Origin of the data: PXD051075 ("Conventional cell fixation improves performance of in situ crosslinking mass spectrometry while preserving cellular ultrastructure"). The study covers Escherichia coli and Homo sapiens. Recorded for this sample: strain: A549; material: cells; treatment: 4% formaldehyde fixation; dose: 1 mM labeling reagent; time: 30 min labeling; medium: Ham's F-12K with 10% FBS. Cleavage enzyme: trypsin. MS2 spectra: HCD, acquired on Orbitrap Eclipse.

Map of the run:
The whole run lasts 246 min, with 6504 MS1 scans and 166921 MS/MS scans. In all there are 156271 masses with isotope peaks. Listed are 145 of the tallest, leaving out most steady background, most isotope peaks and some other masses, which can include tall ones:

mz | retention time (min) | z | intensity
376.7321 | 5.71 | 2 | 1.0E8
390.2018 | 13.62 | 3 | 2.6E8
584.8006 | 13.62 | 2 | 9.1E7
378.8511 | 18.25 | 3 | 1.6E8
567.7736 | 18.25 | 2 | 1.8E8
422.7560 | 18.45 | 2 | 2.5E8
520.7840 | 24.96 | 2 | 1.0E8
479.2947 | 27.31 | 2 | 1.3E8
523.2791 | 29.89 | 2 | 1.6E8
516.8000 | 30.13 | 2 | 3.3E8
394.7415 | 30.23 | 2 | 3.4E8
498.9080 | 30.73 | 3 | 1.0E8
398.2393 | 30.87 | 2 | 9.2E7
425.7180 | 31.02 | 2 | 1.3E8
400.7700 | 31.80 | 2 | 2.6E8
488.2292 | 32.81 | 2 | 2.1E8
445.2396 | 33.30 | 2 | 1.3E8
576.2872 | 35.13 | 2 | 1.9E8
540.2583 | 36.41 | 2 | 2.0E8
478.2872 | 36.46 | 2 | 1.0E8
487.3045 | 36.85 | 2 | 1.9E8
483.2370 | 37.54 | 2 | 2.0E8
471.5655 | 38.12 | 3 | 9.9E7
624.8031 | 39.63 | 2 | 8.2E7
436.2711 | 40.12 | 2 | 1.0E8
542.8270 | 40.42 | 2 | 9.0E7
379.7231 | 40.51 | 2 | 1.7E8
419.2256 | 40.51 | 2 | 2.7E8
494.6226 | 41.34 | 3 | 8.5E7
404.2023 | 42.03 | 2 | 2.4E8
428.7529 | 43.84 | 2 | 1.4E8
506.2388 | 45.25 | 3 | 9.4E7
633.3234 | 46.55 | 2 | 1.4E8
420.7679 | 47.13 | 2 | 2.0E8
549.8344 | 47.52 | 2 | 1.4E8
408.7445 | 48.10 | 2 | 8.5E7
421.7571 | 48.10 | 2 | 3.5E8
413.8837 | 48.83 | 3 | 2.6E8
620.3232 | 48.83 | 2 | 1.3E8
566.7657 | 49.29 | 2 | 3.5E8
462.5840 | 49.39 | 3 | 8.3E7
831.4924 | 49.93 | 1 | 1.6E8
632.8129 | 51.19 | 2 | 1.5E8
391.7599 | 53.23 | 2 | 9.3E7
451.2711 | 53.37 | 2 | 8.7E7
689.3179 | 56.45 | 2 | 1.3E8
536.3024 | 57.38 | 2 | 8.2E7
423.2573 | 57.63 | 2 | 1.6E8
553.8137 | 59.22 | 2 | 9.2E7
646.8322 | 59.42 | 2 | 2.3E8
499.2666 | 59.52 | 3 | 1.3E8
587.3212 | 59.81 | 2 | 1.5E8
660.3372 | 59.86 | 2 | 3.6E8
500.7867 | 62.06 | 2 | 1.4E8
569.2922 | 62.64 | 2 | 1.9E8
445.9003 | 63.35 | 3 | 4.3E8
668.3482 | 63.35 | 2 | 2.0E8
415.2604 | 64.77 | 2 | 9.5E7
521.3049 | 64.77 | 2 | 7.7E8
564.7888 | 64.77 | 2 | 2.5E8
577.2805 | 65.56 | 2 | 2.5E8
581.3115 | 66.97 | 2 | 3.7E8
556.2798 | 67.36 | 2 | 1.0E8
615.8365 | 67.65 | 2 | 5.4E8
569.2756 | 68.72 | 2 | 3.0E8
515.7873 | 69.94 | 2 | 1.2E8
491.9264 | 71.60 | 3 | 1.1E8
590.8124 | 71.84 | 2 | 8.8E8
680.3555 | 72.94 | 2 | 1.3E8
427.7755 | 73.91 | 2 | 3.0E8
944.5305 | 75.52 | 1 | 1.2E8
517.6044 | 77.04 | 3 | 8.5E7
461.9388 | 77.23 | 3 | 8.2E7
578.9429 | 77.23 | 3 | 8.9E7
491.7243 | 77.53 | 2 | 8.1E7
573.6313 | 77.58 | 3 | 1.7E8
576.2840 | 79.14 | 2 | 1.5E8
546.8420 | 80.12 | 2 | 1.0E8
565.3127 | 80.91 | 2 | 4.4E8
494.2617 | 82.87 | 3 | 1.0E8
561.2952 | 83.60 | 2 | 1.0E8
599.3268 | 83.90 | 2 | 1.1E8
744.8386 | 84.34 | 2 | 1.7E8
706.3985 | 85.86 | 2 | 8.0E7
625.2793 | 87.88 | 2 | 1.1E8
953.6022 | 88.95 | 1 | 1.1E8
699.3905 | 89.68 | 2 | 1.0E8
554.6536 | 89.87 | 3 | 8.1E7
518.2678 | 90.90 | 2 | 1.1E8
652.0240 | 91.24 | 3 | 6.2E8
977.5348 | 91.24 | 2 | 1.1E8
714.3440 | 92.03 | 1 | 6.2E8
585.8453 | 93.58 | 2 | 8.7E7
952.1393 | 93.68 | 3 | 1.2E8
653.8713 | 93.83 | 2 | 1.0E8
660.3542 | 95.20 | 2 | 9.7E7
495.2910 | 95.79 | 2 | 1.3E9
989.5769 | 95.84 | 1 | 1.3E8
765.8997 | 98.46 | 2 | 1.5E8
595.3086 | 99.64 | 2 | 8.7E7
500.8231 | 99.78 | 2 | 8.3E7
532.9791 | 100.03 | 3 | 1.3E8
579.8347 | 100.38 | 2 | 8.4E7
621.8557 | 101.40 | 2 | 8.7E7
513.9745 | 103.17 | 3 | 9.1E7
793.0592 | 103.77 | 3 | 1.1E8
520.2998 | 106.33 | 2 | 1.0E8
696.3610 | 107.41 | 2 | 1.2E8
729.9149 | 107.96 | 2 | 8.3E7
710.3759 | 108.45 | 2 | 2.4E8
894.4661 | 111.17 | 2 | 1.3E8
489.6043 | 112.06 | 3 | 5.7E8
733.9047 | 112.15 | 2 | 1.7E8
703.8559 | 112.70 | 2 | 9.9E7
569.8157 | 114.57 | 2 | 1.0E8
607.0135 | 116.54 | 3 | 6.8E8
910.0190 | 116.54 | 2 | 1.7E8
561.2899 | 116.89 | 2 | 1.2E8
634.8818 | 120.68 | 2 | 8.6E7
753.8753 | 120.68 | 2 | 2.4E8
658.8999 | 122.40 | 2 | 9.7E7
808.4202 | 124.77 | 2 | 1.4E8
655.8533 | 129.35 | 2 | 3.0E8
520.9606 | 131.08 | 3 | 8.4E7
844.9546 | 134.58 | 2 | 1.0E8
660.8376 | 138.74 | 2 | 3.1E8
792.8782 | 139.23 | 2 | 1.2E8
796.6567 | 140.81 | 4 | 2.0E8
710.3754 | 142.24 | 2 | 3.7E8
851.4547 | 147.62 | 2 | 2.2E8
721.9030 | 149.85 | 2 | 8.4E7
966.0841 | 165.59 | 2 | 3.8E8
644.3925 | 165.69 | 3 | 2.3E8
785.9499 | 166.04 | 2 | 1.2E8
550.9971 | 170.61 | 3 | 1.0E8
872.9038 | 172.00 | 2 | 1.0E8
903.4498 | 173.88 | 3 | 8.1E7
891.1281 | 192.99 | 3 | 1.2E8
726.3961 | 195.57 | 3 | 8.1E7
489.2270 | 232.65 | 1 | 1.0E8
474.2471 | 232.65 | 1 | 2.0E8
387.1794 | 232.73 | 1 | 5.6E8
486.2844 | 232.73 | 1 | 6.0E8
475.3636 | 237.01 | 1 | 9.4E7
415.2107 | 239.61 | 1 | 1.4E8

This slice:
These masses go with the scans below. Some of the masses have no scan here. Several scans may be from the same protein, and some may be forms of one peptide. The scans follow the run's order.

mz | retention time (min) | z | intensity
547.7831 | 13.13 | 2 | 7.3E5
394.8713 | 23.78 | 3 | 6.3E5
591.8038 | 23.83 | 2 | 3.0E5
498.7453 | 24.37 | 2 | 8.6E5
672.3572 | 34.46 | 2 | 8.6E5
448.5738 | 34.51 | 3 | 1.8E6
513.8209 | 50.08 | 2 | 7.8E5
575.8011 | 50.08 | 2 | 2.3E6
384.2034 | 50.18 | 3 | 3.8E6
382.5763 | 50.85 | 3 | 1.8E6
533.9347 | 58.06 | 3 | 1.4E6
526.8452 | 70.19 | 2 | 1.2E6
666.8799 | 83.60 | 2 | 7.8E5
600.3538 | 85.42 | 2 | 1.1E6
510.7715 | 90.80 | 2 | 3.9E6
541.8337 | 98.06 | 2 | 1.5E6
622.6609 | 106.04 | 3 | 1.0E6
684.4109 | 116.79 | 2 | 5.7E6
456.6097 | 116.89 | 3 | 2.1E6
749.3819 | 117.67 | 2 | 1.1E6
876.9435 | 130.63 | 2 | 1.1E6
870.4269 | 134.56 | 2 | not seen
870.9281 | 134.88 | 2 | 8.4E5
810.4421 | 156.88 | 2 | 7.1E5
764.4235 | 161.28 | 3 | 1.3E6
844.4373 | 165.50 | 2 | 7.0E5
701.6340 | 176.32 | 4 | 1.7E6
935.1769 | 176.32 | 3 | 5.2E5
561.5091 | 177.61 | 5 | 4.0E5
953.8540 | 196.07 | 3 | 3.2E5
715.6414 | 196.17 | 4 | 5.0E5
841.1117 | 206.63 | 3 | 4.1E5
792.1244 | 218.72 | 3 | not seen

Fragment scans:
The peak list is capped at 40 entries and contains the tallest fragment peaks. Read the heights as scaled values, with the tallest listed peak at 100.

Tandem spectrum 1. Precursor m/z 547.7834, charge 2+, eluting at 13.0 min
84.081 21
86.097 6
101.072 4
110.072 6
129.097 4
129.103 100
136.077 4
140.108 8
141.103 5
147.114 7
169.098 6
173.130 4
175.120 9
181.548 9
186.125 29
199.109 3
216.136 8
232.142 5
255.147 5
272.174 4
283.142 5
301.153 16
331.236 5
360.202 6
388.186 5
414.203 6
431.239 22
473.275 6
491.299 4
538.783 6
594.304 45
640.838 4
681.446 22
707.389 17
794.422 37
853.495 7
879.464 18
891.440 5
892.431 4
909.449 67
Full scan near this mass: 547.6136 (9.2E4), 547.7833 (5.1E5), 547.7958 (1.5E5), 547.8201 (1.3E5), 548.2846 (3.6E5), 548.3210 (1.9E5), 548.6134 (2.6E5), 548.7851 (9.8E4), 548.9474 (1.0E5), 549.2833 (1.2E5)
Fragment assignments: 175.120 is y1 +R | 232.142 is y2 +G | 360.202 is y3 +Q | 431.239 is y4 +A | 594.304 is y5 +Y | 707.389 is y6 +L | 794.422 is y7 +S | 909.449 is y8 +D | 186.125 is b2 +GK | 301.153 is b3 +D | 388.186 is b4 +S | 891.440 is y8-H2O | 892.431 is y8-NH3 | 169.098 is b2-NH3 | 283.142 is b3-H2O | 538.783 is precursor-H2O++ | 84.081 is immonium K-NH3 | 86.097 is immonium L/I | 101.072 is immonium Q | 136.077 is immonium Y
Candidate: GKDSLYAQGR 99%
From: Ribosomal protein eL42-like (RPL36AL, Q969Q0)

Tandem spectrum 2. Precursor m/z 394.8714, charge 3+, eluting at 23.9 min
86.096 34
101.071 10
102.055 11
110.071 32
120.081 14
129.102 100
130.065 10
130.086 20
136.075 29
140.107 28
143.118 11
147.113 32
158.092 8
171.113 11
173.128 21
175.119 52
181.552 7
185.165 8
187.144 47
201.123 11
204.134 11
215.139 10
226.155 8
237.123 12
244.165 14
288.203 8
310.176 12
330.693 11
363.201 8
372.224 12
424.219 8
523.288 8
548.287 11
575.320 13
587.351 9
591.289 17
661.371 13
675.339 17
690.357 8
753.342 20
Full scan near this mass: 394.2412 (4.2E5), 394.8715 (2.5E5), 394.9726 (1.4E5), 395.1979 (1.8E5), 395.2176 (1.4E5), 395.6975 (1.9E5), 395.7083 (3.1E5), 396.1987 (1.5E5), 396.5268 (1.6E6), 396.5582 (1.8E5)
Fragment assignments: 147.113 is y1 +K | 310.176 is y2 +Y | 424.219 is y3 +N | 523.288 is y4 +V | 753.342 is y6 +DD | 215.139 is b2 +TL | 129.102 is y1-H2O | 130.086 is y1-NH3 | 187.144 is a2 | 86.096 is immonium L/I | 136.075 is immonium Y
Candidate: TLSKDDVNYK 99%
From: Phosphatidylserine synthase 1 (PTDSS1, P48651)

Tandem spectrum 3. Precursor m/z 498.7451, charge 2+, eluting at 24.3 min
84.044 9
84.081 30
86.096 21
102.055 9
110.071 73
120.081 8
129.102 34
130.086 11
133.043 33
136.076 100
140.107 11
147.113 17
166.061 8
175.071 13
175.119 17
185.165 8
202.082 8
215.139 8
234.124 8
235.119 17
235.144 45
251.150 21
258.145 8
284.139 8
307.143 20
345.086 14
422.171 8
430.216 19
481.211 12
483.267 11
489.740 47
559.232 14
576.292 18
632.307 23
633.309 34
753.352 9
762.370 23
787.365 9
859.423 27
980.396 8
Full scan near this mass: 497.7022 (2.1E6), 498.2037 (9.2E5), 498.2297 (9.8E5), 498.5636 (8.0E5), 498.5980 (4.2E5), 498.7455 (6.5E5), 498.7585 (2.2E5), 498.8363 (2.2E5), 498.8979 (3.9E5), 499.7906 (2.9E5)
Fragment assignments: 175.119 is y1 +R | 576.292 is y4 +IC(cam)Q | 762.370 is y5 +W | 859.423 is y6 +P | 430.216 is y6++ | 235.119 is b2 +HP | 489.740 is precursor-H2O++ | 84.044 is immonium Q-NH3 | 86.096 is immonium L/I | 110.071 is immonium H | 133.043 is immonium C(cam)
Candidate: HPWIC(cam)QR 98%
From: Calcium/calmodulin-dependent protein kinase type II subunit delta (CAMK2D, Q13557)

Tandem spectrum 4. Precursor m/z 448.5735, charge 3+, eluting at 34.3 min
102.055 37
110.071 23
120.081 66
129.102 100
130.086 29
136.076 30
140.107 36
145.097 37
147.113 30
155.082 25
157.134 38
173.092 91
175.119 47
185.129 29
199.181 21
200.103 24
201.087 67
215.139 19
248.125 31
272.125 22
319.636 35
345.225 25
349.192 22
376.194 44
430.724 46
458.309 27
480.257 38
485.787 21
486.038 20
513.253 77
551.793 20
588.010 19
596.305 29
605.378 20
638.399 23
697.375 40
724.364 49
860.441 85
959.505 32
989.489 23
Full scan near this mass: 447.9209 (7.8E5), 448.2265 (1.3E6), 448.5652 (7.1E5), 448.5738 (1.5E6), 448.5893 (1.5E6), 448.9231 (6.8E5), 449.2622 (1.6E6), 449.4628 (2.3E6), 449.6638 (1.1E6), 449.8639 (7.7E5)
Fragment assignments: 175.119 is y1 +R | 376.194 is y4 +GSG | 513.253 is y5 +H | 697.375 is y6 +K(prop) | 349.192 is y6++ | 860.441 is y7 +Y | 430.724 is y7++ | 959.505 is y8 +V | 480.257 is y8++ | 201.087 is b2 +AE | 272.125 is b3 +A | 248.125 is y5-H2O++ | 173.092 is a2 | 157.134 is internal-AI-CO | 185.129 is internal-AI | 102.055 is immonium E | 110.071 is immonium H | 136.076 is immonium Y
Candidate: AEAIVYK(prop)HGSGR 90%
From: Small ribosomal subunit protein uS9m (MRPS9, P82933)

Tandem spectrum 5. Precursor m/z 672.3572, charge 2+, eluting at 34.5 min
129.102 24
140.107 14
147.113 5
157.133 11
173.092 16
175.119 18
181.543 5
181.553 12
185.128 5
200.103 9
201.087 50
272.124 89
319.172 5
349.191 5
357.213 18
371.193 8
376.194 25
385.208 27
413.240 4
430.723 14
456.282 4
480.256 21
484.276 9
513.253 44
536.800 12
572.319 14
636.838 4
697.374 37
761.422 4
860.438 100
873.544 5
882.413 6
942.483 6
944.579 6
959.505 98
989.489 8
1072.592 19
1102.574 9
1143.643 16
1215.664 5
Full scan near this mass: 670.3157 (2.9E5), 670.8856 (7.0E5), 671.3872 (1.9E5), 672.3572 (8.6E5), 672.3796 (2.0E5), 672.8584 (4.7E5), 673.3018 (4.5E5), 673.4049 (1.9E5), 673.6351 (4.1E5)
The same neutral mass as scan 4, in a different charge state and at about the same time. The peaks in common include scan 4's y4, y5, y6, y6++, y7, y7++, y8 and y8++.
Fragment assignments: 175.119 is y1 +R | 319.172 is y3 +SG | 376.194 is y4 +G | 513.253 is y5 +H | 697.374 is y6 +K(prop) | 349.191 is y6++ | 860.438 is y7 +Y | 430.723 is y7++ | 959.505 is y8 +V | 480.256 is y8++ | 1072.592 is y9 +I | 536.800 is y9++ | 572.319 is y10++ +A | 636.838 is y11++ +E | 201.087 is b2 +AE | 272.124 is b3 +A | 385.208 is b4 +I | 484.276 is b5 +V | 942.483 is y8-NH3 | 173.092 is a2 | 357.213 is a4 | 456.282 is a5 | 157.133 is internal-AI-CO | 185.128 is internal-AI | 413.240 is internal-EAIV
Candidate: AEAIVYK(prop)HGSGR 90%
From: Small ribosomal subunit protein uS9m (MRPS9, P82933)

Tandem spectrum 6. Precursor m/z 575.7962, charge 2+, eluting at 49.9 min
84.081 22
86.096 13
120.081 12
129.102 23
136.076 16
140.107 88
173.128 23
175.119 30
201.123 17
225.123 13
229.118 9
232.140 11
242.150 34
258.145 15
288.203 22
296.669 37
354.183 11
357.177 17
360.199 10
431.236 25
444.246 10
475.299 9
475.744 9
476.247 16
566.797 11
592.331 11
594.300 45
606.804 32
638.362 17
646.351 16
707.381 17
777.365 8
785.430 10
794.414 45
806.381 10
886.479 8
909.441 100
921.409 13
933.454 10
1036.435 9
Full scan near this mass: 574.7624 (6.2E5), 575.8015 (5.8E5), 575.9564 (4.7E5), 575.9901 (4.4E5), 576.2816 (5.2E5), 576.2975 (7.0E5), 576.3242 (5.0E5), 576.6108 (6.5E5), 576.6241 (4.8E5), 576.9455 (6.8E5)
Against scan 1, this peptide measures about 56.03 Da heavier. The peaks in common include that scan's y1, y2, y3, y4, y5, y6, y7 and y8. Shifted by that mass: scan 1's b2 to 242.150, b3 to 357.177.
Fragment assignments: 175.119 is y1 +R | 232.140 is y2 +G | 360.199 is y3 +Q | 431.236 is y4 +A | 594.300 is y5 +Y | 707.381 is y6 +L | 794.414 is y7 +S | 909.441 is y8 +D | 242.150 is b2 +GK(prop) | 357.177 is b3 +D | 225.123 is b2-NH3 | 173.128 is internal-SL-CO | 201.123 is internal-SL | 476.247 is internal-LYAQ | 86.096 is immonium L/I | 136.076 is immonium Y
Candidate: GK(prop)DSLYAQGR 90%
From: Ribosomal protein eL42-like (RPL36AL, Q969Q0)

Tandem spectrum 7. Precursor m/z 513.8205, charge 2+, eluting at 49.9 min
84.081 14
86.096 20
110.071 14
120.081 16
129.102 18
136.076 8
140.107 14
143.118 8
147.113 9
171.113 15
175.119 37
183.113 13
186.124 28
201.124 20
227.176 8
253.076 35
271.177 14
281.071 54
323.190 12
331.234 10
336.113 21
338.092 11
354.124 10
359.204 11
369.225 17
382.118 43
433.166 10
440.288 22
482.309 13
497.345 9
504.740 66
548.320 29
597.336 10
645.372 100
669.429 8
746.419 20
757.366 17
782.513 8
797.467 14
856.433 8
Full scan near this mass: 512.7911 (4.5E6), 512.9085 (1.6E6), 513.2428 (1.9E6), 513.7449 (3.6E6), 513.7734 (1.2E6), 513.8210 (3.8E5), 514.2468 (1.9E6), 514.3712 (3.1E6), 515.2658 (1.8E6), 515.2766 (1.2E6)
Fragment assignments: 147.113 is y1 +K | 669.429 is y6 | 782.513 is y7 +L | 440.288 is y8++ +P | 129.102 is y1-H2O | 84.081 is immonium K-NH3 | 86.096 is immonium L/I | 120.081 is immonium F
Candidate: FPLLKPSPK 90%
From: Isoleucine--tRNA ligase, mitochondrial (IARS2, Q9NSE4)

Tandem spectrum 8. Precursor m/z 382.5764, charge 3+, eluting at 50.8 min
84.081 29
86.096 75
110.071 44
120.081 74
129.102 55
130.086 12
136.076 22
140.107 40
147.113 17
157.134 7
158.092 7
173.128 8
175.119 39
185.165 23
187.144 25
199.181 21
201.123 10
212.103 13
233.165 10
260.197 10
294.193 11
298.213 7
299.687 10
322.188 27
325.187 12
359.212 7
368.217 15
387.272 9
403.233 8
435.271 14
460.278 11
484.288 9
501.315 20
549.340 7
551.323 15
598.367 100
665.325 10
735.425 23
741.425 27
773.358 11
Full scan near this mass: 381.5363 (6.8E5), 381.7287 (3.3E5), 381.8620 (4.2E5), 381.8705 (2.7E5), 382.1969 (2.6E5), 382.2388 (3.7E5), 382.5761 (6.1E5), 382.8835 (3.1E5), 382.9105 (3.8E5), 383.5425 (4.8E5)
Fragment assignments: 175.119 is y1 +R | 387.272 is y3 +IV | 501.315 is y4 +N | 598.367 is y5 +P | 299.687 is y5++ | 735.425 is y6 +H | 368.217 is y6++ | 460.278 is y7++ +K(prop) | 158.092 is y1-NH3 | 484.288 is y4-NH3 | 199.181 is a2 | 212.103 is internal-PN | 294.193 is internal-K(prop)H-CO | 298.213 is internal-LK(prop) | 322.188 is internal-K(prop)H | 325.187 is internal-PNI | 435.271 is internal-LK(prop)H | 86.096 is immonium L/I | 110.071 is immonium H
Candidate: LLK(prop)HPNIVR 90%
From: Calcium/calmodulin-dependent protein kinase type II subunit delta (CAMK2D, Q13557) (or a close relative)

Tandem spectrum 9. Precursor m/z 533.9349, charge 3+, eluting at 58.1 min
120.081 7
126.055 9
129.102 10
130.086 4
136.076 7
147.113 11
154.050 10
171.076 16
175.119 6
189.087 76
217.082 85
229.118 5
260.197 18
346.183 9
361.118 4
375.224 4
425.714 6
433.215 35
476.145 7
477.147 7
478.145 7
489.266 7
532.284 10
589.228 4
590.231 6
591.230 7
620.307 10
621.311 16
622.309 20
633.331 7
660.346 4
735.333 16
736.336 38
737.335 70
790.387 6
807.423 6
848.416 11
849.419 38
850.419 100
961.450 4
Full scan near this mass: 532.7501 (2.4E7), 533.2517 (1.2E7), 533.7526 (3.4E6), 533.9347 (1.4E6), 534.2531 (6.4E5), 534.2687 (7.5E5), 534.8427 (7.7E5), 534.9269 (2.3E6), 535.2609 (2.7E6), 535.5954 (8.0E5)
Fragment assignments: 175.119 is y1 +R | 346.183 is y4 +GGG | 433.215 is y5 +S | 532.284 is y6 +V | 633.331 is y7 +T
Candidate: LGK(prop)HDVTC(cam)TVSGGGR 30%
From: Small ribosomal subunit protein uS9m (MRPS9, P82933), if the peptide is right

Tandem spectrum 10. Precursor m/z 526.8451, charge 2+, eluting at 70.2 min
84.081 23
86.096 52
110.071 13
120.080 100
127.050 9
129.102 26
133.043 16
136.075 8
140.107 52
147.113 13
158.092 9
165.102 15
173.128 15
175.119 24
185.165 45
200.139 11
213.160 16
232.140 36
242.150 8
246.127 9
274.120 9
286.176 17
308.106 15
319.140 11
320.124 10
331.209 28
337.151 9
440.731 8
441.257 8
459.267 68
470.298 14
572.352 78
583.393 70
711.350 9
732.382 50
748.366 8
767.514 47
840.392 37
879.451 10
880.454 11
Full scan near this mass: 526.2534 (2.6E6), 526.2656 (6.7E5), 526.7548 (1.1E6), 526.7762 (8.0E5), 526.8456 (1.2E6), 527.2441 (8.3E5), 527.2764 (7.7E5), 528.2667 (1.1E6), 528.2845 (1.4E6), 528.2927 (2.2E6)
Fragment assignments: 175.119 is y1 +R | 583.393 is y5 | 767.514 is y6 +K(prop) | 286.176 is b2 +TK(prop) | 470.298 is b3 +K(prop) | 158.092 is y1-NH3 | 86.096 is immonium L/I
Candidate: TK(prop)K(prop)PVVIR 40%
From: Isoleucine--tRNA ligase, mitochondrial (IARS2, Q9NSE4), if the peptide is right

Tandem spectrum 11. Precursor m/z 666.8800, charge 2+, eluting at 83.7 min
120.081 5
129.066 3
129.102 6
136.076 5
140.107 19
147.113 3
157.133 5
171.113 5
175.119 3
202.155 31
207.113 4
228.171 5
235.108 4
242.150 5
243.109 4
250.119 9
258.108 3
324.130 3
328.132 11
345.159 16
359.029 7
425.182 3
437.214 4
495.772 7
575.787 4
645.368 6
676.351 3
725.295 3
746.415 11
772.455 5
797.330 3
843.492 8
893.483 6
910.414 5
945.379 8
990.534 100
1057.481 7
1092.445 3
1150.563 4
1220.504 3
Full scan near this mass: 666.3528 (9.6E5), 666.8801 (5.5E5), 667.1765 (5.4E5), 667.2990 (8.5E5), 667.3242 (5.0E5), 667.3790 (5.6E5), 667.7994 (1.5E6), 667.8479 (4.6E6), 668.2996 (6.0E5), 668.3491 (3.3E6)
Fragment assignments: 147.113 is y1 +K | 772.455 is y6 | 843.492 is y7 +A | 235.108 is b2 +SF | 129.102 is y1-H2O | 207.113 is a2 | 120.081 is immonium F
Candidate: SFAK(prop)AAIEK(prop)QK 40%
From: Isoleucine--tRNA ligase, mitochondrial (IARS2, Q9NSE4), if the peptide is right

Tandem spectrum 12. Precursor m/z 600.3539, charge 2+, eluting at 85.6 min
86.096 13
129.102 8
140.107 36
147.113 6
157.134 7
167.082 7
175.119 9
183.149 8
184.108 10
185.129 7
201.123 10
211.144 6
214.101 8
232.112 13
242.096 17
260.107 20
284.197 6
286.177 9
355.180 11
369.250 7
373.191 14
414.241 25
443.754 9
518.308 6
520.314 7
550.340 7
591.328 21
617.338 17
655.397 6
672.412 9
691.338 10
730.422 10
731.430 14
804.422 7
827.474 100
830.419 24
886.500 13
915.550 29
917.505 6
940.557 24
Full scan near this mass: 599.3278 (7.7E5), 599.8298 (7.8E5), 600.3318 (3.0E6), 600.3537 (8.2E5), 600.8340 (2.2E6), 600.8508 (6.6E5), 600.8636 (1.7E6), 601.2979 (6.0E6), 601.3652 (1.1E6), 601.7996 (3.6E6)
Fragment assignments: 175.119 is y1 +R | 886.500 is y7 | 443.754 is y7++ | 201.123 is b2 +SL | 86.096 is immonium L/I
Candidate: SLLPEK(prop)TVTR 35%
From: Small ribosomal subunit protein uS9m (MRPS9, P82933), if the peptide is right

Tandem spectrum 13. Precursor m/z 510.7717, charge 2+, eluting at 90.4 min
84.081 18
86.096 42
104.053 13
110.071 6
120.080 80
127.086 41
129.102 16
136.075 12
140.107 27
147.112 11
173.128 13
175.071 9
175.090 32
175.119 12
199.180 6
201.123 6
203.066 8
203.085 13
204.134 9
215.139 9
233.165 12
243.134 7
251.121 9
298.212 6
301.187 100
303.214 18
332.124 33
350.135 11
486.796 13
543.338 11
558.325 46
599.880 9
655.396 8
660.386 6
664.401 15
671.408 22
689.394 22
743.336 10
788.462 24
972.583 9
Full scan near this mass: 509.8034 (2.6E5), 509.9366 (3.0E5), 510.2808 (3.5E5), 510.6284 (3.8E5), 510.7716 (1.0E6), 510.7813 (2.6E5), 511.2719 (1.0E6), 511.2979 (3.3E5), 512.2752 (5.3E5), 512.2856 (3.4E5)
Fragment assignments: 147.112 is y1 +K | 204.134 is y2 +G | 301.187 is y3 +P | 558.325 is y6 +GSI | 671.408 is y7 +L | 203.066 is b2 +DS | 350.135 is b3 +F | 129.102 is y1-H2O | 332.124 is b3-H2O | 175.071 is a2 | 173.128 is internal-SI-CO | 201.123 is internal-SI | 84.081 is immonium K-NH3 | 86.096 is immonium L/I | 120.080 is immonium F
Candidate: DSFLGSIPGK 99%
From: Isoleucine--tRNA ligase, mitochondrial (IARS2, Q9NSE4)

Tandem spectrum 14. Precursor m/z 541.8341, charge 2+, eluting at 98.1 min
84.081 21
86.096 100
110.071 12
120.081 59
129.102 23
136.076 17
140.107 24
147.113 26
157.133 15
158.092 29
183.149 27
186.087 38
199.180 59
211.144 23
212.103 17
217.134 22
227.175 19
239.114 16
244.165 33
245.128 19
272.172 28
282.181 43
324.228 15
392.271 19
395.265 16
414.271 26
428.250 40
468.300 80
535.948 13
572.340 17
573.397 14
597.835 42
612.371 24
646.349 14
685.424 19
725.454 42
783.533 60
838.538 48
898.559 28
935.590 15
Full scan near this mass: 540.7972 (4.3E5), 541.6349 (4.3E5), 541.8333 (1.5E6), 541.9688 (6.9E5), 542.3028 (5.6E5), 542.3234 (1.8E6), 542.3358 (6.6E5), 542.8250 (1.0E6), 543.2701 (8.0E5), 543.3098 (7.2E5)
Against scan 7, this peptide measures about 56.03 Da heavier. Shared peaks include scan 7's y1. Moved by the same mass, divided by the ion's charge: scan 7's y6 to 725.454, y7 to 838.538, y8++ to 468.300.
Fragment assignments: 147.113 is y1 +K | 244.165 is y2 +P | 428.250 is y4 +PS | 612.371 is y5 +K(prop) | 725.454 is y6 +L | 838.538 is y7 +L | 935.590 is y8 +P | 468.300 is y8++ | 245.128 is b2 +FP | 129.102 is y1-H2O | 217.134 is a2 | 183.149 is internal-PL-CO | 199.180 is internal-LL-CO | 211.144 is internal-PL | 227.175 is internal-LL | 282.181 is internal-K(prop)P | 324.228 is internal-PLL | 395.265 is internal-LK(prop)P | 84.081 is immonium K-NH3 | 86.096 is immonium L/I | 120.081 is immonium F
Candidate: FPLLK(prop)PSPK 90%
From: Isoleucine--tRNA ligase, mitochondrial (IARS2, Q9NSE4)

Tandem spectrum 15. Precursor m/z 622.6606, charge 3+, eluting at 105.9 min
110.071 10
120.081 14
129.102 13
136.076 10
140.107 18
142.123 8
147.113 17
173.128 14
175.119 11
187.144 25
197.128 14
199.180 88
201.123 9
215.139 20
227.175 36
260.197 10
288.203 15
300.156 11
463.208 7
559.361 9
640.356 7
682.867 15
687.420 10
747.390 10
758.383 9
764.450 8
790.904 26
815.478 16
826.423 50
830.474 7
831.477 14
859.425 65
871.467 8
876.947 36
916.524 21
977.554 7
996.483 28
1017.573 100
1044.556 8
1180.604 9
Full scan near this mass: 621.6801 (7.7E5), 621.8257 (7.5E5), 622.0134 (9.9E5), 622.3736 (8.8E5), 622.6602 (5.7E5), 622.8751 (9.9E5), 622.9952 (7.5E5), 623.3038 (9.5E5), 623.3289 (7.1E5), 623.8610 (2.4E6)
Fragment assignments: 175.119 is y1 +R | 463.208 is y3 +C(cam)Q | 859.425 is y6 +PWI | 996.483 is y7 +H | 1180.604 is y8 +K(prop) | 682.867 is y10++ +AL | 747.390 is y11++ +E | 790.904 is y12++ +S | 826.423 is y13++ +A | 876.947 is y14++ +T | 215.139 is b2 +IT | 197.128 is b2-H2O | 187.144 is a2 | 110.071 is immonium H
Candidate: ITASEALK(prop)HPWIC(cam)QR 90%
From: Calcium/calmodulin-dependent protein kinase type II subunit delta (CAMK2D, Q13557)

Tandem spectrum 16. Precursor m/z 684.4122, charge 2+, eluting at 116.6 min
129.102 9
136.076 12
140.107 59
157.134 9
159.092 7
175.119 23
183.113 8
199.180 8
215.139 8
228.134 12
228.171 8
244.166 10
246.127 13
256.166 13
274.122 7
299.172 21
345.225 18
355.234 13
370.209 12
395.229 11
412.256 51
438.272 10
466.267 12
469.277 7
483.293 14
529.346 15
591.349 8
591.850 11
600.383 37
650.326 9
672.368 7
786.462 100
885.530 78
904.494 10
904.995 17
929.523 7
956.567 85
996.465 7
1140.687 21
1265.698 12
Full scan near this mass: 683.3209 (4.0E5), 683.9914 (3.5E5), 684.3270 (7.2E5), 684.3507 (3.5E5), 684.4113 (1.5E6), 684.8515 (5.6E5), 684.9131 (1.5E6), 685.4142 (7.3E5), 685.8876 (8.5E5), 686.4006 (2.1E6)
Fragment assignments: 175.119 is y1 +R | 600.383 is y5 | 786.462 is y6 +W | 885.530 is y7 +V | 355.234 is b4 | 483.293 is b5 +Q | 466.267 is b5-NH3 | 299.172 is internal-AQV | 370.209 is internal-GIAQ | 412.256 is internal-IAQV | 159.092 is immonium W
Candidate: IGIAQVWLPSKR 90%
From: Nuclear pore membrane glycoprotein 210-like (NUP210L, Q5VU65)

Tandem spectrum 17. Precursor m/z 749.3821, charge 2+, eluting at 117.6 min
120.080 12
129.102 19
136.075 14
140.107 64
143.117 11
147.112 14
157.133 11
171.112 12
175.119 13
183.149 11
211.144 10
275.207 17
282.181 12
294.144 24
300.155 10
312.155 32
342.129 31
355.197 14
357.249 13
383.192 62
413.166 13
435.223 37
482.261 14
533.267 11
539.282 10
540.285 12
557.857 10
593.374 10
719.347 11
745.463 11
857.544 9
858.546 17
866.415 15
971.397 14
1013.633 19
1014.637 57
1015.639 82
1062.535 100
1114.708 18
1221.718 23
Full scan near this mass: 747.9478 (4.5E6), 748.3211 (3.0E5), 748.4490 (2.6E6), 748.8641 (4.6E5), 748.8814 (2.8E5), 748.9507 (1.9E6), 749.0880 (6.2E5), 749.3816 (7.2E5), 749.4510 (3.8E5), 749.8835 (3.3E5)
Fragment assignments: 175.119 is y1 +R | 533.267 is y5 | 719.347 is y6 +W | 866.415 is y7 +F | 1062.535 is y9 +PV | 435.223 is b3 +SYK(prop) | 120.080 is immonium F | 136.075 is immonium Y
Candidate: SYK(prop)PVFWSPSSR selected as M+1 40%
From: Isoleucine--tRNA ligase, mitochondrial (IARS2, Q9NSE4), if the peptide is right

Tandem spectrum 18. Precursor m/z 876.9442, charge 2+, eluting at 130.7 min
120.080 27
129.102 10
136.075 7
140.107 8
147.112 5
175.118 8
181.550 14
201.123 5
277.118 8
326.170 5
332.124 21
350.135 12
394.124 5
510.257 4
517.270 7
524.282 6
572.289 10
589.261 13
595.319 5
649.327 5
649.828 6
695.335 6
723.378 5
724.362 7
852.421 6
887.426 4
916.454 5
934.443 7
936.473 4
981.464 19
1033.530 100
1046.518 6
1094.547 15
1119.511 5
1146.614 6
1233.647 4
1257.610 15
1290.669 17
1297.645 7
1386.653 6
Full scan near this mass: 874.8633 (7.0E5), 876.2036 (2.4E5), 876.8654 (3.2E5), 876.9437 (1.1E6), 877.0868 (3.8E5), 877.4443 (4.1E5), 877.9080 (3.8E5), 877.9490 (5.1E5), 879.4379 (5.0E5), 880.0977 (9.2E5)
Against scan 13, the neutral mass is about 732.35 Da heavier. The peaks in common include that scan's b3 and y1. Moved by the same mass: that scan's y2 to 936.473 (y8 here), y3 to 1033.530 (y9 here), y6 to 1290.669 (y12 here).
Fragment assignments: 147.112 is y1 +K | 510.257 is y4 +AEY | 695.335 is y6 +NA | 936.473 is y8 +GK(prop) | 1033.530 is y9 +P | 517.270 is y9++ | 1146.614 is y10 +I | 1233.647 is y11 +S | 1290.669 is y12 +G | 350.135 is b3 +DSF | 129.102 is y1-H2O | 332.124 is b3-H2O | 589.261 is b6-H2O | 1297.645 is b13-NH3 | 649.327 is b13-NH3++ | 201.123 is internal-SI | 524.282 is internal-PGK(prop)NA | 595.319 is internal-PGK(prop)NAA | 120.080 is immonium F | 136.075 is immonium Y | 649.828 is b13-NH3++ 13C
Candidate: DSFLGSIPGK(prop)NAAEYK 90%
From: Isoleucine--tRNA ligase, mitochondrial (IARS2, Q9NSE4)

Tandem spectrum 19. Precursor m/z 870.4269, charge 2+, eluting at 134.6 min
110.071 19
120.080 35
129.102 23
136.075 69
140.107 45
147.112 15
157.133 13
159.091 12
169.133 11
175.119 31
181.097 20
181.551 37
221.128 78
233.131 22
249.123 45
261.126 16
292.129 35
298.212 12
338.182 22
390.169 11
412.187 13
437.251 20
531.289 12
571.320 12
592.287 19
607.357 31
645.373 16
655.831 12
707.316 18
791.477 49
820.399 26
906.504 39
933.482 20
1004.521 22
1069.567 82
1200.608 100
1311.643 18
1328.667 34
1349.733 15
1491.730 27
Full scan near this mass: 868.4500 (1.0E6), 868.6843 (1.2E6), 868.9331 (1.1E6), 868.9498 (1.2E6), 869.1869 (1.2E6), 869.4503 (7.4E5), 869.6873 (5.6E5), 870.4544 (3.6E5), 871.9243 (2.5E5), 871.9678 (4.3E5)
Fragment assignments: 175.119 is y1 +R | 338.182 is y2 +Y | 437.251 is y3 +V | 607.357 is y5 +GL | 791.477 is y6 +K(prop) | 906.504 is y7 +D | 1069.567 is y8 +Y | 1200.608 is y9 +M | 1328.667 is y10 +Q | 1491.730 is y11 +Y | 249.123 is b2 +TF | 412.187 is b3 +Y | 1311.643 is y10-NH3 | 655.831 is y10-H2O++ | 221.128 is a2 | 292.129 is internal-YQ | 120.080 is immonium F | 136.075 is immonium Y
Candidate: TFYQMYDK(prop)GLVYR 90%
From: Isoleucine--tRNA ligase, mitochondrial (IARS2, Q9NSE4)

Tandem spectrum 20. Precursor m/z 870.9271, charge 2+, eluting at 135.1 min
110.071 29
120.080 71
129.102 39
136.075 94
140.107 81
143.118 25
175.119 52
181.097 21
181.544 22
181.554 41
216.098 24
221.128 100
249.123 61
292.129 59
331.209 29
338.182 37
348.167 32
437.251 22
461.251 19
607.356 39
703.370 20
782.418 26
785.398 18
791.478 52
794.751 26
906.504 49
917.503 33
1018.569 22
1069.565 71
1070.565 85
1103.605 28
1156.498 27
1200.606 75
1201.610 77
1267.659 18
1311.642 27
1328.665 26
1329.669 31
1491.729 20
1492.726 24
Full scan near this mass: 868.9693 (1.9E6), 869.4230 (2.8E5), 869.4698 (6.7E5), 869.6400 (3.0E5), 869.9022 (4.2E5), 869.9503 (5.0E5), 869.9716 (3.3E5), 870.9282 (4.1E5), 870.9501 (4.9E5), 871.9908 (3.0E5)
Fragment assignments: 175.119 is y1 +R | 338.182 is y2 +Y | 437.251 is y3 +V | 607.356 is y5 +GL | 791.478 is y6 +K(prop) | 906.504 is y7 +D | 1069.565 is y8 +Y | 1200.606 is y9 +M | 1328.665 is y10 +Q | 1491.729 is y11 +Y | 249.123 is b2 +TF | 1311.642 is y10-NH3 | 221.128 is a2 | 292.129 is internal-YQ | 120.080 is immonium F | 136.075 is immonium Y | 1070.565 is y8 13C | 1201.610 is y9 13C | 1329.669 is y10 13C | 1492.726 is y11 13C
Candidate: TFYQMYDK(prop)GLVYR selected as M+1 90%
From: Isoleucine--tRNA ligase, mitochondrial (IARS2, Q9NSE4)

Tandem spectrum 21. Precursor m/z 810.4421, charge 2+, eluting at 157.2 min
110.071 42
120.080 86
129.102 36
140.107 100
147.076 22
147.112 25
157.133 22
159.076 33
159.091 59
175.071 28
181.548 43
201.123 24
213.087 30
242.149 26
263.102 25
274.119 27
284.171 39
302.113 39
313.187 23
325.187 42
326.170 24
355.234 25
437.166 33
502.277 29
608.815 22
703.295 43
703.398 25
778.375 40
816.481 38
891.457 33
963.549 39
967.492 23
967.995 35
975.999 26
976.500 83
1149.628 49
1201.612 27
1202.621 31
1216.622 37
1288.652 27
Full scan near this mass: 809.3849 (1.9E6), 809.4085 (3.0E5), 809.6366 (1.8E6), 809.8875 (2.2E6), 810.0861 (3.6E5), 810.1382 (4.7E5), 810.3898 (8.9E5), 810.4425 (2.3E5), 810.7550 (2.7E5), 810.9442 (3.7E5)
Fragment assignments: 147.112 is y1 +K | 703.398 is y6 | 816.481 is y7 +I | 963.549 is y8 +F | 1149.628 is y9 +W | 159.076 is b2 +AS | 129.102 is y1-H2O | 325.187 is b3-H2O | 326.170 is b3-NH3 | 120.080 is immonium F | 159.091 is immonium W
Candidate: ASK(prop)QWFINITDIK 90%
From: Isoleucine--tRNA ligase, mitochondrial (IARS2, Q9NSE4)

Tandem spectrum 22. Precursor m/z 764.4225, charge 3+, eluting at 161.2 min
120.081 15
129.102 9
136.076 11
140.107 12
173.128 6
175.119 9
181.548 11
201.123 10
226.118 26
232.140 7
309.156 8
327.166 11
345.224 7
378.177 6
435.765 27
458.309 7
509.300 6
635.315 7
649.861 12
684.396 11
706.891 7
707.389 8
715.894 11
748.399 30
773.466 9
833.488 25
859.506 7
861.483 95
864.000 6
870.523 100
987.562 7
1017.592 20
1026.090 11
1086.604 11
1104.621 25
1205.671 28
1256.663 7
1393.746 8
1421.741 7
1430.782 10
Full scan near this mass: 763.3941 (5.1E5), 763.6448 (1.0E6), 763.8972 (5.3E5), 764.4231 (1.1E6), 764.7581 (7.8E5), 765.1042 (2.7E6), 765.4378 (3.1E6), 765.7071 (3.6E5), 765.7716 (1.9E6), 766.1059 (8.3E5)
Fragment assignments: 175.119 is y1 +R | 232.140 is y2 +G | 345.224 is y3 +L | 458.309 is y4 +L | 773.466 is y6 +MK(prop) | 870.523 is y7 +P | 435.765 is y7++ | 1017.592 is y8 +F | 509.300 is y8++ | 1104.621 is y9 +S | 1205.671 is y10 +T | 1430.782 is y12 +PQ | 715.894 is y12++ | 635.315 is b5 | 748.399 is b6 +L | 861.483 is b7 +L | 1086.604 is b9 +PQ | 1421.741 is b12 +TSF | 706.891 is y12-H2O++ | 309.156 is b5-H2O++ | 1256.663 is b11-H2O | 833.488 is a7 | 1393.746 is a12 | 173.128 is internal-TV-CO | 201.123 is internal-TV | 226.118 is internal-PQ | 327.166 is internal-PQT | 120.081 is immonium F | 136.076 is immonium Y | 707.389 is y12-H2O++ 13C
Candidate: YRDTVLLPQTSFPMK(prop)LLGR 90%
From: Isoleucine--tRNA ligase, mitochondrial (IARS2, Q9NSE4)

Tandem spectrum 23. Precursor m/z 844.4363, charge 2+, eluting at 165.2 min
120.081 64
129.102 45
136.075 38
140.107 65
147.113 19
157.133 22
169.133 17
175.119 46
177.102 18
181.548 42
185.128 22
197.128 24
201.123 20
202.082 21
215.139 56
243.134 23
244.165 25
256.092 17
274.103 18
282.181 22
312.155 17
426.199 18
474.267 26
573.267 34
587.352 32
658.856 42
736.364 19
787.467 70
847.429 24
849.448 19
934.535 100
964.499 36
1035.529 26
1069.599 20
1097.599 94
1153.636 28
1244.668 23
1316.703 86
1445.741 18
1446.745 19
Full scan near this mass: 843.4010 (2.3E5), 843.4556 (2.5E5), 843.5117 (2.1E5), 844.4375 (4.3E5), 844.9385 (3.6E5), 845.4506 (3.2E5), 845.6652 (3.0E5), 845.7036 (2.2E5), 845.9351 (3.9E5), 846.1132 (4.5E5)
Fragment assignments: 175.119 is y1 +R | 474.267 is y3 +K(prop)D | 587.352 is y4 +I | 787.467 is y6 +SI | 934.535 is y7 +F | 1097.599 is y8 +Y | 1244.668 is y9 +F | 1445.741 is y11 +SN | 243.134 is b2 +EL | 312.155 is b3-H2O | 426.199 is b4-H2O | 573.267 is b5-H2O | 215.139 is a2 | 201.123 is internal-LS | 202.082 is internal-SN | 120.081 is immonium F | 136.075 is immonium Y | 1446.745 is y11 13C
Candidate: ELSNFYFSIIK(prop)DR 90%
From: Isoleucine--tRNA ligase, mitochondrial (IARS2, Q9NSE4)

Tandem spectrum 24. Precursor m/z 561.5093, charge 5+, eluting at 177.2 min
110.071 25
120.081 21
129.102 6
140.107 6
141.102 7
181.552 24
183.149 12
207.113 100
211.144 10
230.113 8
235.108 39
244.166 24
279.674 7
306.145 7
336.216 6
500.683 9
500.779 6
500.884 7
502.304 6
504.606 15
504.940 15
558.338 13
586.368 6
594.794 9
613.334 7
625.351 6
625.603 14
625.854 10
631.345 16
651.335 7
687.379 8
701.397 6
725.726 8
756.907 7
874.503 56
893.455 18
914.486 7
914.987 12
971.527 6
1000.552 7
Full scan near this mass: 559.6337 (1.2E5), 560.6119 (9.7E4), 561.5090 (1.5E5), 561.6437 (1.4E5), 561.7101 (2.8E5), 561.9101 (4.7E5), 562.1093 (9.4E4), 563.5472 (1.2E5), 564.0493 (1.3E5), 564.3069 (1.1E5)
Fragment assignments: 244.166 is y2 +PK | 874.503 is y7 | 914.486 is y15++ | 725.726 is y18+++ +PHL | 235.108 is b2 +SF | 306.145 is b3 +A | 129.102 is y1-H2O | 207.113 is a2 | 183.149 is internal-PI-CO | 211.144 is internal-PI | 502.304 is internal-PYIK | 558.338 is internal-PILPH | 631.345 is internal-PYIKE | 110.071 is immonium H | 120.081 is immonium F | 914.987 is y15++ 13C
Candidate: SFAPILPHLAEEVFQHIPYIKEPK 90%
From: Isoleucine--tRNA ligase, mitochondrial (IARS2, Q9NSE4)

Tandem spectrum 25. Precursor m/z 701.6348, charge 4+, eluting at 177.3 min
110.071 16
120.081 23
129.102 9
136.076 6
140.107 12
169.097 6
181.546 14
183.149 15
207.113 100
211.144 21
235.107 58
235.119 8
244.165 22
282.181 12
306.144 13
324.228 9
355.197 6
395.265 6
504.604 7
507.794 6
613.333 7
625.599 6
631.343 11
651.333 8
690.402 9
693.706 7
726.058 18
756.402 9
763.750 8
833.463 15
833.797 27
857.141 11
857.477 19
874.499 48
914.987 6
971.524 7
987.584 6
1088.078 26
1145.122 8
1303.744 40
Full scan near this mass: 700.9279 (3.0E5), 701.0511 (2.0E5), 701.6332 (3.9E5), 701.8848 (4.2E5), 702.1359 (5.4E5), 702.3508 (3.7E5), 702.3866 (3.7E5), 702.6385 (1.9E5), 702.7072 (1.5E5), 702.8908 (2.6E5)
Same neutral mass as scan 24, at another charge and at about the same time. Shared peaks include that scan's b2, b3, y2 and y7.
Fragment assignments: 244.165 is y2 +PK | 874.499 is y7 | 987.584 is y8 +I | 1088.078 is y18++ | 833.463 is y21+++ +PIL | 857.141 is y22+++ +A | 235.107 is b2 +SF | 306.144 is b3 +A | 129.102 is y1-H2O | 355.197 is y3-H2O | 857.477 is y7-NH3 | 207.113 is a2 | 169.097 is internal-AP | 183.149 is internal-PI-CO | 211.144 is internal-PI | 235.119 is internal-PH | 282.181 is internal-API | 324.228 is internal-PIL | 395.265 is internal-APIL | 631.343 is internal-PYIKE | 110.071 is immonium H | 120.081 is immonium F | 136.076 is immonium Y | 833.797 is y21+++ 13C
Candidate: SFAPILPHLAEEVFQHIPYIKEPK 90%
From: Isoleucine--tRNA ligase, mitochondrial (IARS2, Q9NSE4)

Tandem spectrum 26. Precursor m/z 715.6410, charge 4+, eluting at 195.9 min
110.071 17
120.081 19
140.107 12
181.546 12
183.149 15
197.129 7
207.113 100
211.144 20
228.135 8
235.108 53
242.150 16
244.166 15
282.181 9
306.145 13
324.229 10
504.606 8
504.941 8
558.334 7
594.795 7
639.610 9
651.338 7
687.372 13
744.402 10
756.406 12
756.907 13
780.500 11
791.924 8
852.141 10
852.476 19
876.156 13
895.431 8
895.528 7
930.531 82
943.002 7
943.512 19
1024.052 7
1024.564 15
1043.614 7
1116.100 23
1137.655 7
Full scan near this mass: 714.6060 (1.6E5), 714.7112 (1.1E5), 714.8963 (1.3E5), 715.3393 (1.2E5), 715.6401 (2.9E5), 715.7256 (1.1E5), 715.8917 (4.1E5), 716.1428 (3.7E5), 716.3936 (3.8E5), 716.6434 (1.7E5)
Fragment assignments: 244.166 is y2 +PK | 930.531 is y7 | 1043.614 is y8 +I | 1116.100 is y18++ | 744.402 is y18+++ | 852.141 is y21+++ +PIL | 235.108 is b2 +SF | 306.145 is b3 +A | 207.113 is a2 | 183.149 is internal-PI-CO | 211.144 is internal-PI | 282.181 is internal-API | 324.229 is internal-PIL | 687.372 is internal-PYIK(prop)E | 110.071 is immonium H | 120.081 is immonium F | 852.476 is y21+++ 13C
Candidate: SFAPILPHLAEEVFQHIPYIK(prop)EPK 35%
From: Isoleucine--tRNA ligase, mitochondrial (IARS2, Q9NSE4), if the peptide is right

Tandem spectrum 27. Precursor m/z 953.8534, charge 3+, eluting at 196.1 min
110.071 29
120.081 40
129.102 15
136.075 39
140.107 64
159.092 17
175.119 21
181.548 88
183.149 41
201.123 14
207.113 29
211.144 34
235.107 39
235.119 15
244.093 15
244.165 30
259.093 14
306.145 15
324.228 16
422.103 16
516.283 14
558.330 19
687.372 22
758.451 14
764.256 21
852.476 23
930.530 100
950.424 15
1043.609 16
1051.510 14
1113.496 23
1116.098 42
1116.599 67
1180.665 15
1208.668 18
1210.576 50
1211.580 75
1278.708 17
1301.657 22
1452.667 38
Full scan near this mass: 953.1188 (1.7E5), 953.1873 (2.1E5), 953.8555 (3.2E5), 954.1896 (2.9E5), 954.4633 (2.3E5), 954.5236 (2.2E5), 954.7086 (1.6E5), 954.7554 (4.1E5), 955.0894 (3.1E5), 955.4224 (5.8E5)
Fragment assignments: 244.165 is y2 +PK | 930.530 is y7 | 1043.609 is y8 +I | 1180.665 is y9 +H | 1116.098 is y18++ | 235.107 is b2 +SF | 306.145 is b3 +A | 516.283 is b5 +PI | 129.102 is y1-H2O | 207.113 is a2 | 324.228 is internal-PIL | 558.330 is internal-PYIK(prop) | 687.372 is internal-PYIK(prop)E | 110.071 is immonium H | 120.081 is immonium F | 136.075 is immonium Y | 1116.599 is y18++ 13C
Candidate: SFAPILPHLAEEVFQHIPYIK(prop)EPK 35%
From: Isoleucine--tRNA ligase, mitochondrial (IARS2, Q9NSE4), if the peptide is right

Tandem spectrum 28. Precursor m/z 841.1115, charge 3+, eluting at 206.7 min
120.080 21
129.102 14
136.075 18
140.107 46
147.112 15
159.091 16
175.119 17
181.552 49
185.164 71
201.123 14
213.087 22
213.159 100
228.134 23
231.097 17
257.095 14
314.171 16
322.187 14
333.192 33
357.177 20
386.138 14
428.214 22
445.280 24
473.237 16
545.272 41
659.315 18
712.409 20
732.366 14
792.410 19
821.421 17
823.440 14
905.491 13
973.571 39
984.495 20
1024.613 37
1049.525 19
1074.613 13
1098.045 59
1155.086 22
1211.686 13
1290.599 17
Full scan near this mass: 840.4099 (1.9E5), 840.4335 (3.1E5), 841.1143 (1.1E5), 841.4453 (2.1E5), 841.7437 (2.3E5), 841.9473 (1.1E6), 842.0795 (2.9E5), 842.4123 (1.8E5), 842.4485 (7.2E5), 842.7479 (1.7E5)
Fragment assignments: 147.112 is y1 +K | 333.192 is y2 +W | 545.272 is y4 +PD | 659.315 is y5 +N | 1290.599 is y10 | 1049.525 is y16++ | 1098.045 is y17++ +P | 732.366 is y17+++ | 213.159 is b2 +LV | 129.102 is y1-H2O | 185.164 is a2 | 792.410 is internal-PMIK(prop)EH | 159.091 is immonium W
Candidate: LVLPMIK(prop)EHIMQMLQNPDWK selected as M+1 40%
From: Importin-5 (IPO5, O00410), if the peptide is right

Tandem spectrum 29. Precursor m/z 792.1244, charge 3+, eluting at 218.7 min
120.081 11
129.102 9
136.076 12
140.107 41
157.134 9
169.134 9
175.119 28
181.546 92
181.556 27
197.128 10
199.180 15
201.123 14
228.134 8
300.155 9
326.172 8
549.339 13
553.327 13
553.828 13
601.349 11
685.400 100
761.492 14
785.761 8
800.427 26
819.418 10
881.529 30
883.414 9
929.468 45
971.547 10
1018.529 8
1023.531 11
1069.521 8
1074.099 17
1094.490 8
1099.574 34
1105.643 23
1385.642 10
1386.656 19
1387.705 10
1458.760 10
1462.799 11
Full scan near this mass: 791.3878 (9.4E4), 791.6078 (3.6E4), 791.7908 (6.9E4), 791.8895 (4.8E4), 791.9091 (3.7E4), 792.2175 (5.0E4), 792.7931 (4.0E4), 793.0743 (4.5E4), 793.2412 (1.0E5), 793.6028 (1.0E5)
Fragment assignments: 175.119 is y1 +R | 685.400 is y6 | 800.427 is y7 +D | 929.468 is y8 +E | 1099.574 is y10 +GL | 1387.705 is y12 +C(cam)K | 199.180 is a2 | 300.155 is internal-GLE | 549.339 is internal-PPLLQ
Candidate: LLPPLLQIVC(cam)KGLEDPSQVVR 90%
From: Importin-4 (IPO4, Q8TEX9)

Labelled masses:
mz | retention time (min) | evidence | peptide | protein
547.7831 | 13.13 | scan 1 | GKDSLYAQGR | RPL36AL
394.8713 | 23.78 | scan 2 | TLSKDDVNYK | PTDSS1
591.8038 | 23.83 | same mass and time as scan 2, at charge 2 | TLSKDDVNYK | PTDSS1
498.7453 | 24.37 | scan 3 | HPWIC(cam)QR | CAMK2D
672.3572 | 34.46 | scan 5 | AEAIVYK(prop)HGSGR | MRPS9
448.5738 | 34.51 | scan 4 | AEAIVYK(prop)HGSGR | MRPS9
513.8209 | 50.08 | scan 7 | FPLLKPSPK | IARS2
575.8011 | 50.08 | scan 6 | GK(prop)DSLYAQGR | RPL36AL
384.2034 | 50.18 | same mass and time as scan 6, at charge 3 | GK(prop)DSLYAQGR | RPL36AL
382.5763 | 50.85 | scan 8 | LLK(prop)HPNIVR | CAMK2D (or a close relative)
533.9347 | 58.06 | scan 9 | LGK(prop)HDVTC(cam)TVSGGGR (only a guess) | MRPS9, if the peptide is right
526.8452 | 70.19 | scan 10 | TK(prop)K(prop)PVVIR (only a guess) | IARS2, if the peptide is right
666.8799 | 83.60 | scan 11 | SFAK(prop)AAIEK(prop)QK (only a guess) | IARS2, if the peptide is right
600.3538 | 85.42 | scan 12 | SLLPEK(prop)TVTR (only a guess) | MRPS9, if the peptide is right
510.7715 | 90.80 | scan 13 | DSFLGSIPGK | IARS2
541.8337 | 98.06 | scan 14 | FPLLK(prop)PSPK | IARS2
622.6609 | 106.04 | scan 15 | ITASEALK(prop)HPWIC(cam)QR | CAMK2D
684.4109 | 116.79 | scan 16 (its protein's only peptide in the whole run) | IGIAQVWLPSKR | NUP210L (rests on one peptide)
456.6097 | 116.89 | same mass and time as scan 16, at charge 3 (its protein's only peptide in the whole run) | IGIAQVWLPSKR | NUP210L (rests on one peptide)
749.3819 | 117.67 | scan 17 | SYK(prop)PVFWSPSSR selected as M+1 (only a guess) | IARS2, if the peptide is right
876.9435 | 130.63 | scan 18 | DSFLGSIPGK(prop)NAAEYK | IARS2
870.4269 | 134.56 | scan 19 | TFYQMYDK(prop)GLVYR | IARS2
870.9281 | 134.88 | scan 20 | TFYQMYDK(prop)GLVYR selected as M+1 | IARS2
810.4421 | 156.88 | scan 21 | ASK(prop)QWFINITDIK | IARS2
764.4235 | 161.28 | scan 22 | YRDTVLLPQTSFPMK(prop)LLGR | IARS2
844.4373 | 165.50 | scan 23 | ELSNFYFSIIK(prop)DR | IARS2
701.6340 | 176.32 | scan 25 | SFAPILPHLAEEVFQHIPYIKEPK | IARS2
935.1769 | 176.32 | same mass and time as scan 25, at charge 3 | SFAPILPHLAEEVFQHIPYIKEPK | IARS2
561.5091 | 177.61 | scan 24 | SFAPILPHLAEEVFQHIPYIKEPK | IARS2
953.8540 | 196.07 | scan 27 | SFAPILPHLAEEVFQHIPYIK(prop)EPK (only a guess) | IARS2, if the peptide is right
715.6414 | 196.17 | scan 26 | SFAPILPHLAEEVFQHIPYIK(prop)EPK (only a guess) | IARS2, if the peptide is right
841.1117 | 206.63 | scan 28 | LVLPMIK(prop)EHIMQMLQNPDWK selected as M+1 (only a guess) | IPO5, if the peptide is right
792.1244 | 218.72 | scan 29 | LLPPLLQIVC(cam)KGLEDPSQVVR | IPO4

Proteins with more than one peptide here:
- Scans 3, 8 and 15: 3 peptides of Calcium/calmodulin-dependent protein kinase type II subunit delta (CAMK2D, Q13557). These scans cover residues 67-75 and 261-275 of its 499 residues. 1 of the peptides could also come from a close relative.
- Scans 7, 13, 14, 18, 19, 20, 21, 22, 23, 24 and 25: 8 peptides of Isoleucine--tRNA ligase, mitochondrial (IARS2, Q9NSE4). These scans cover residues 60-78, 226-238, 273-281, 477-489, 793-805, 833-856 and 887-902 of its 1012 residues. Scans 10, 11, 17, 26 and 27 may belong here too.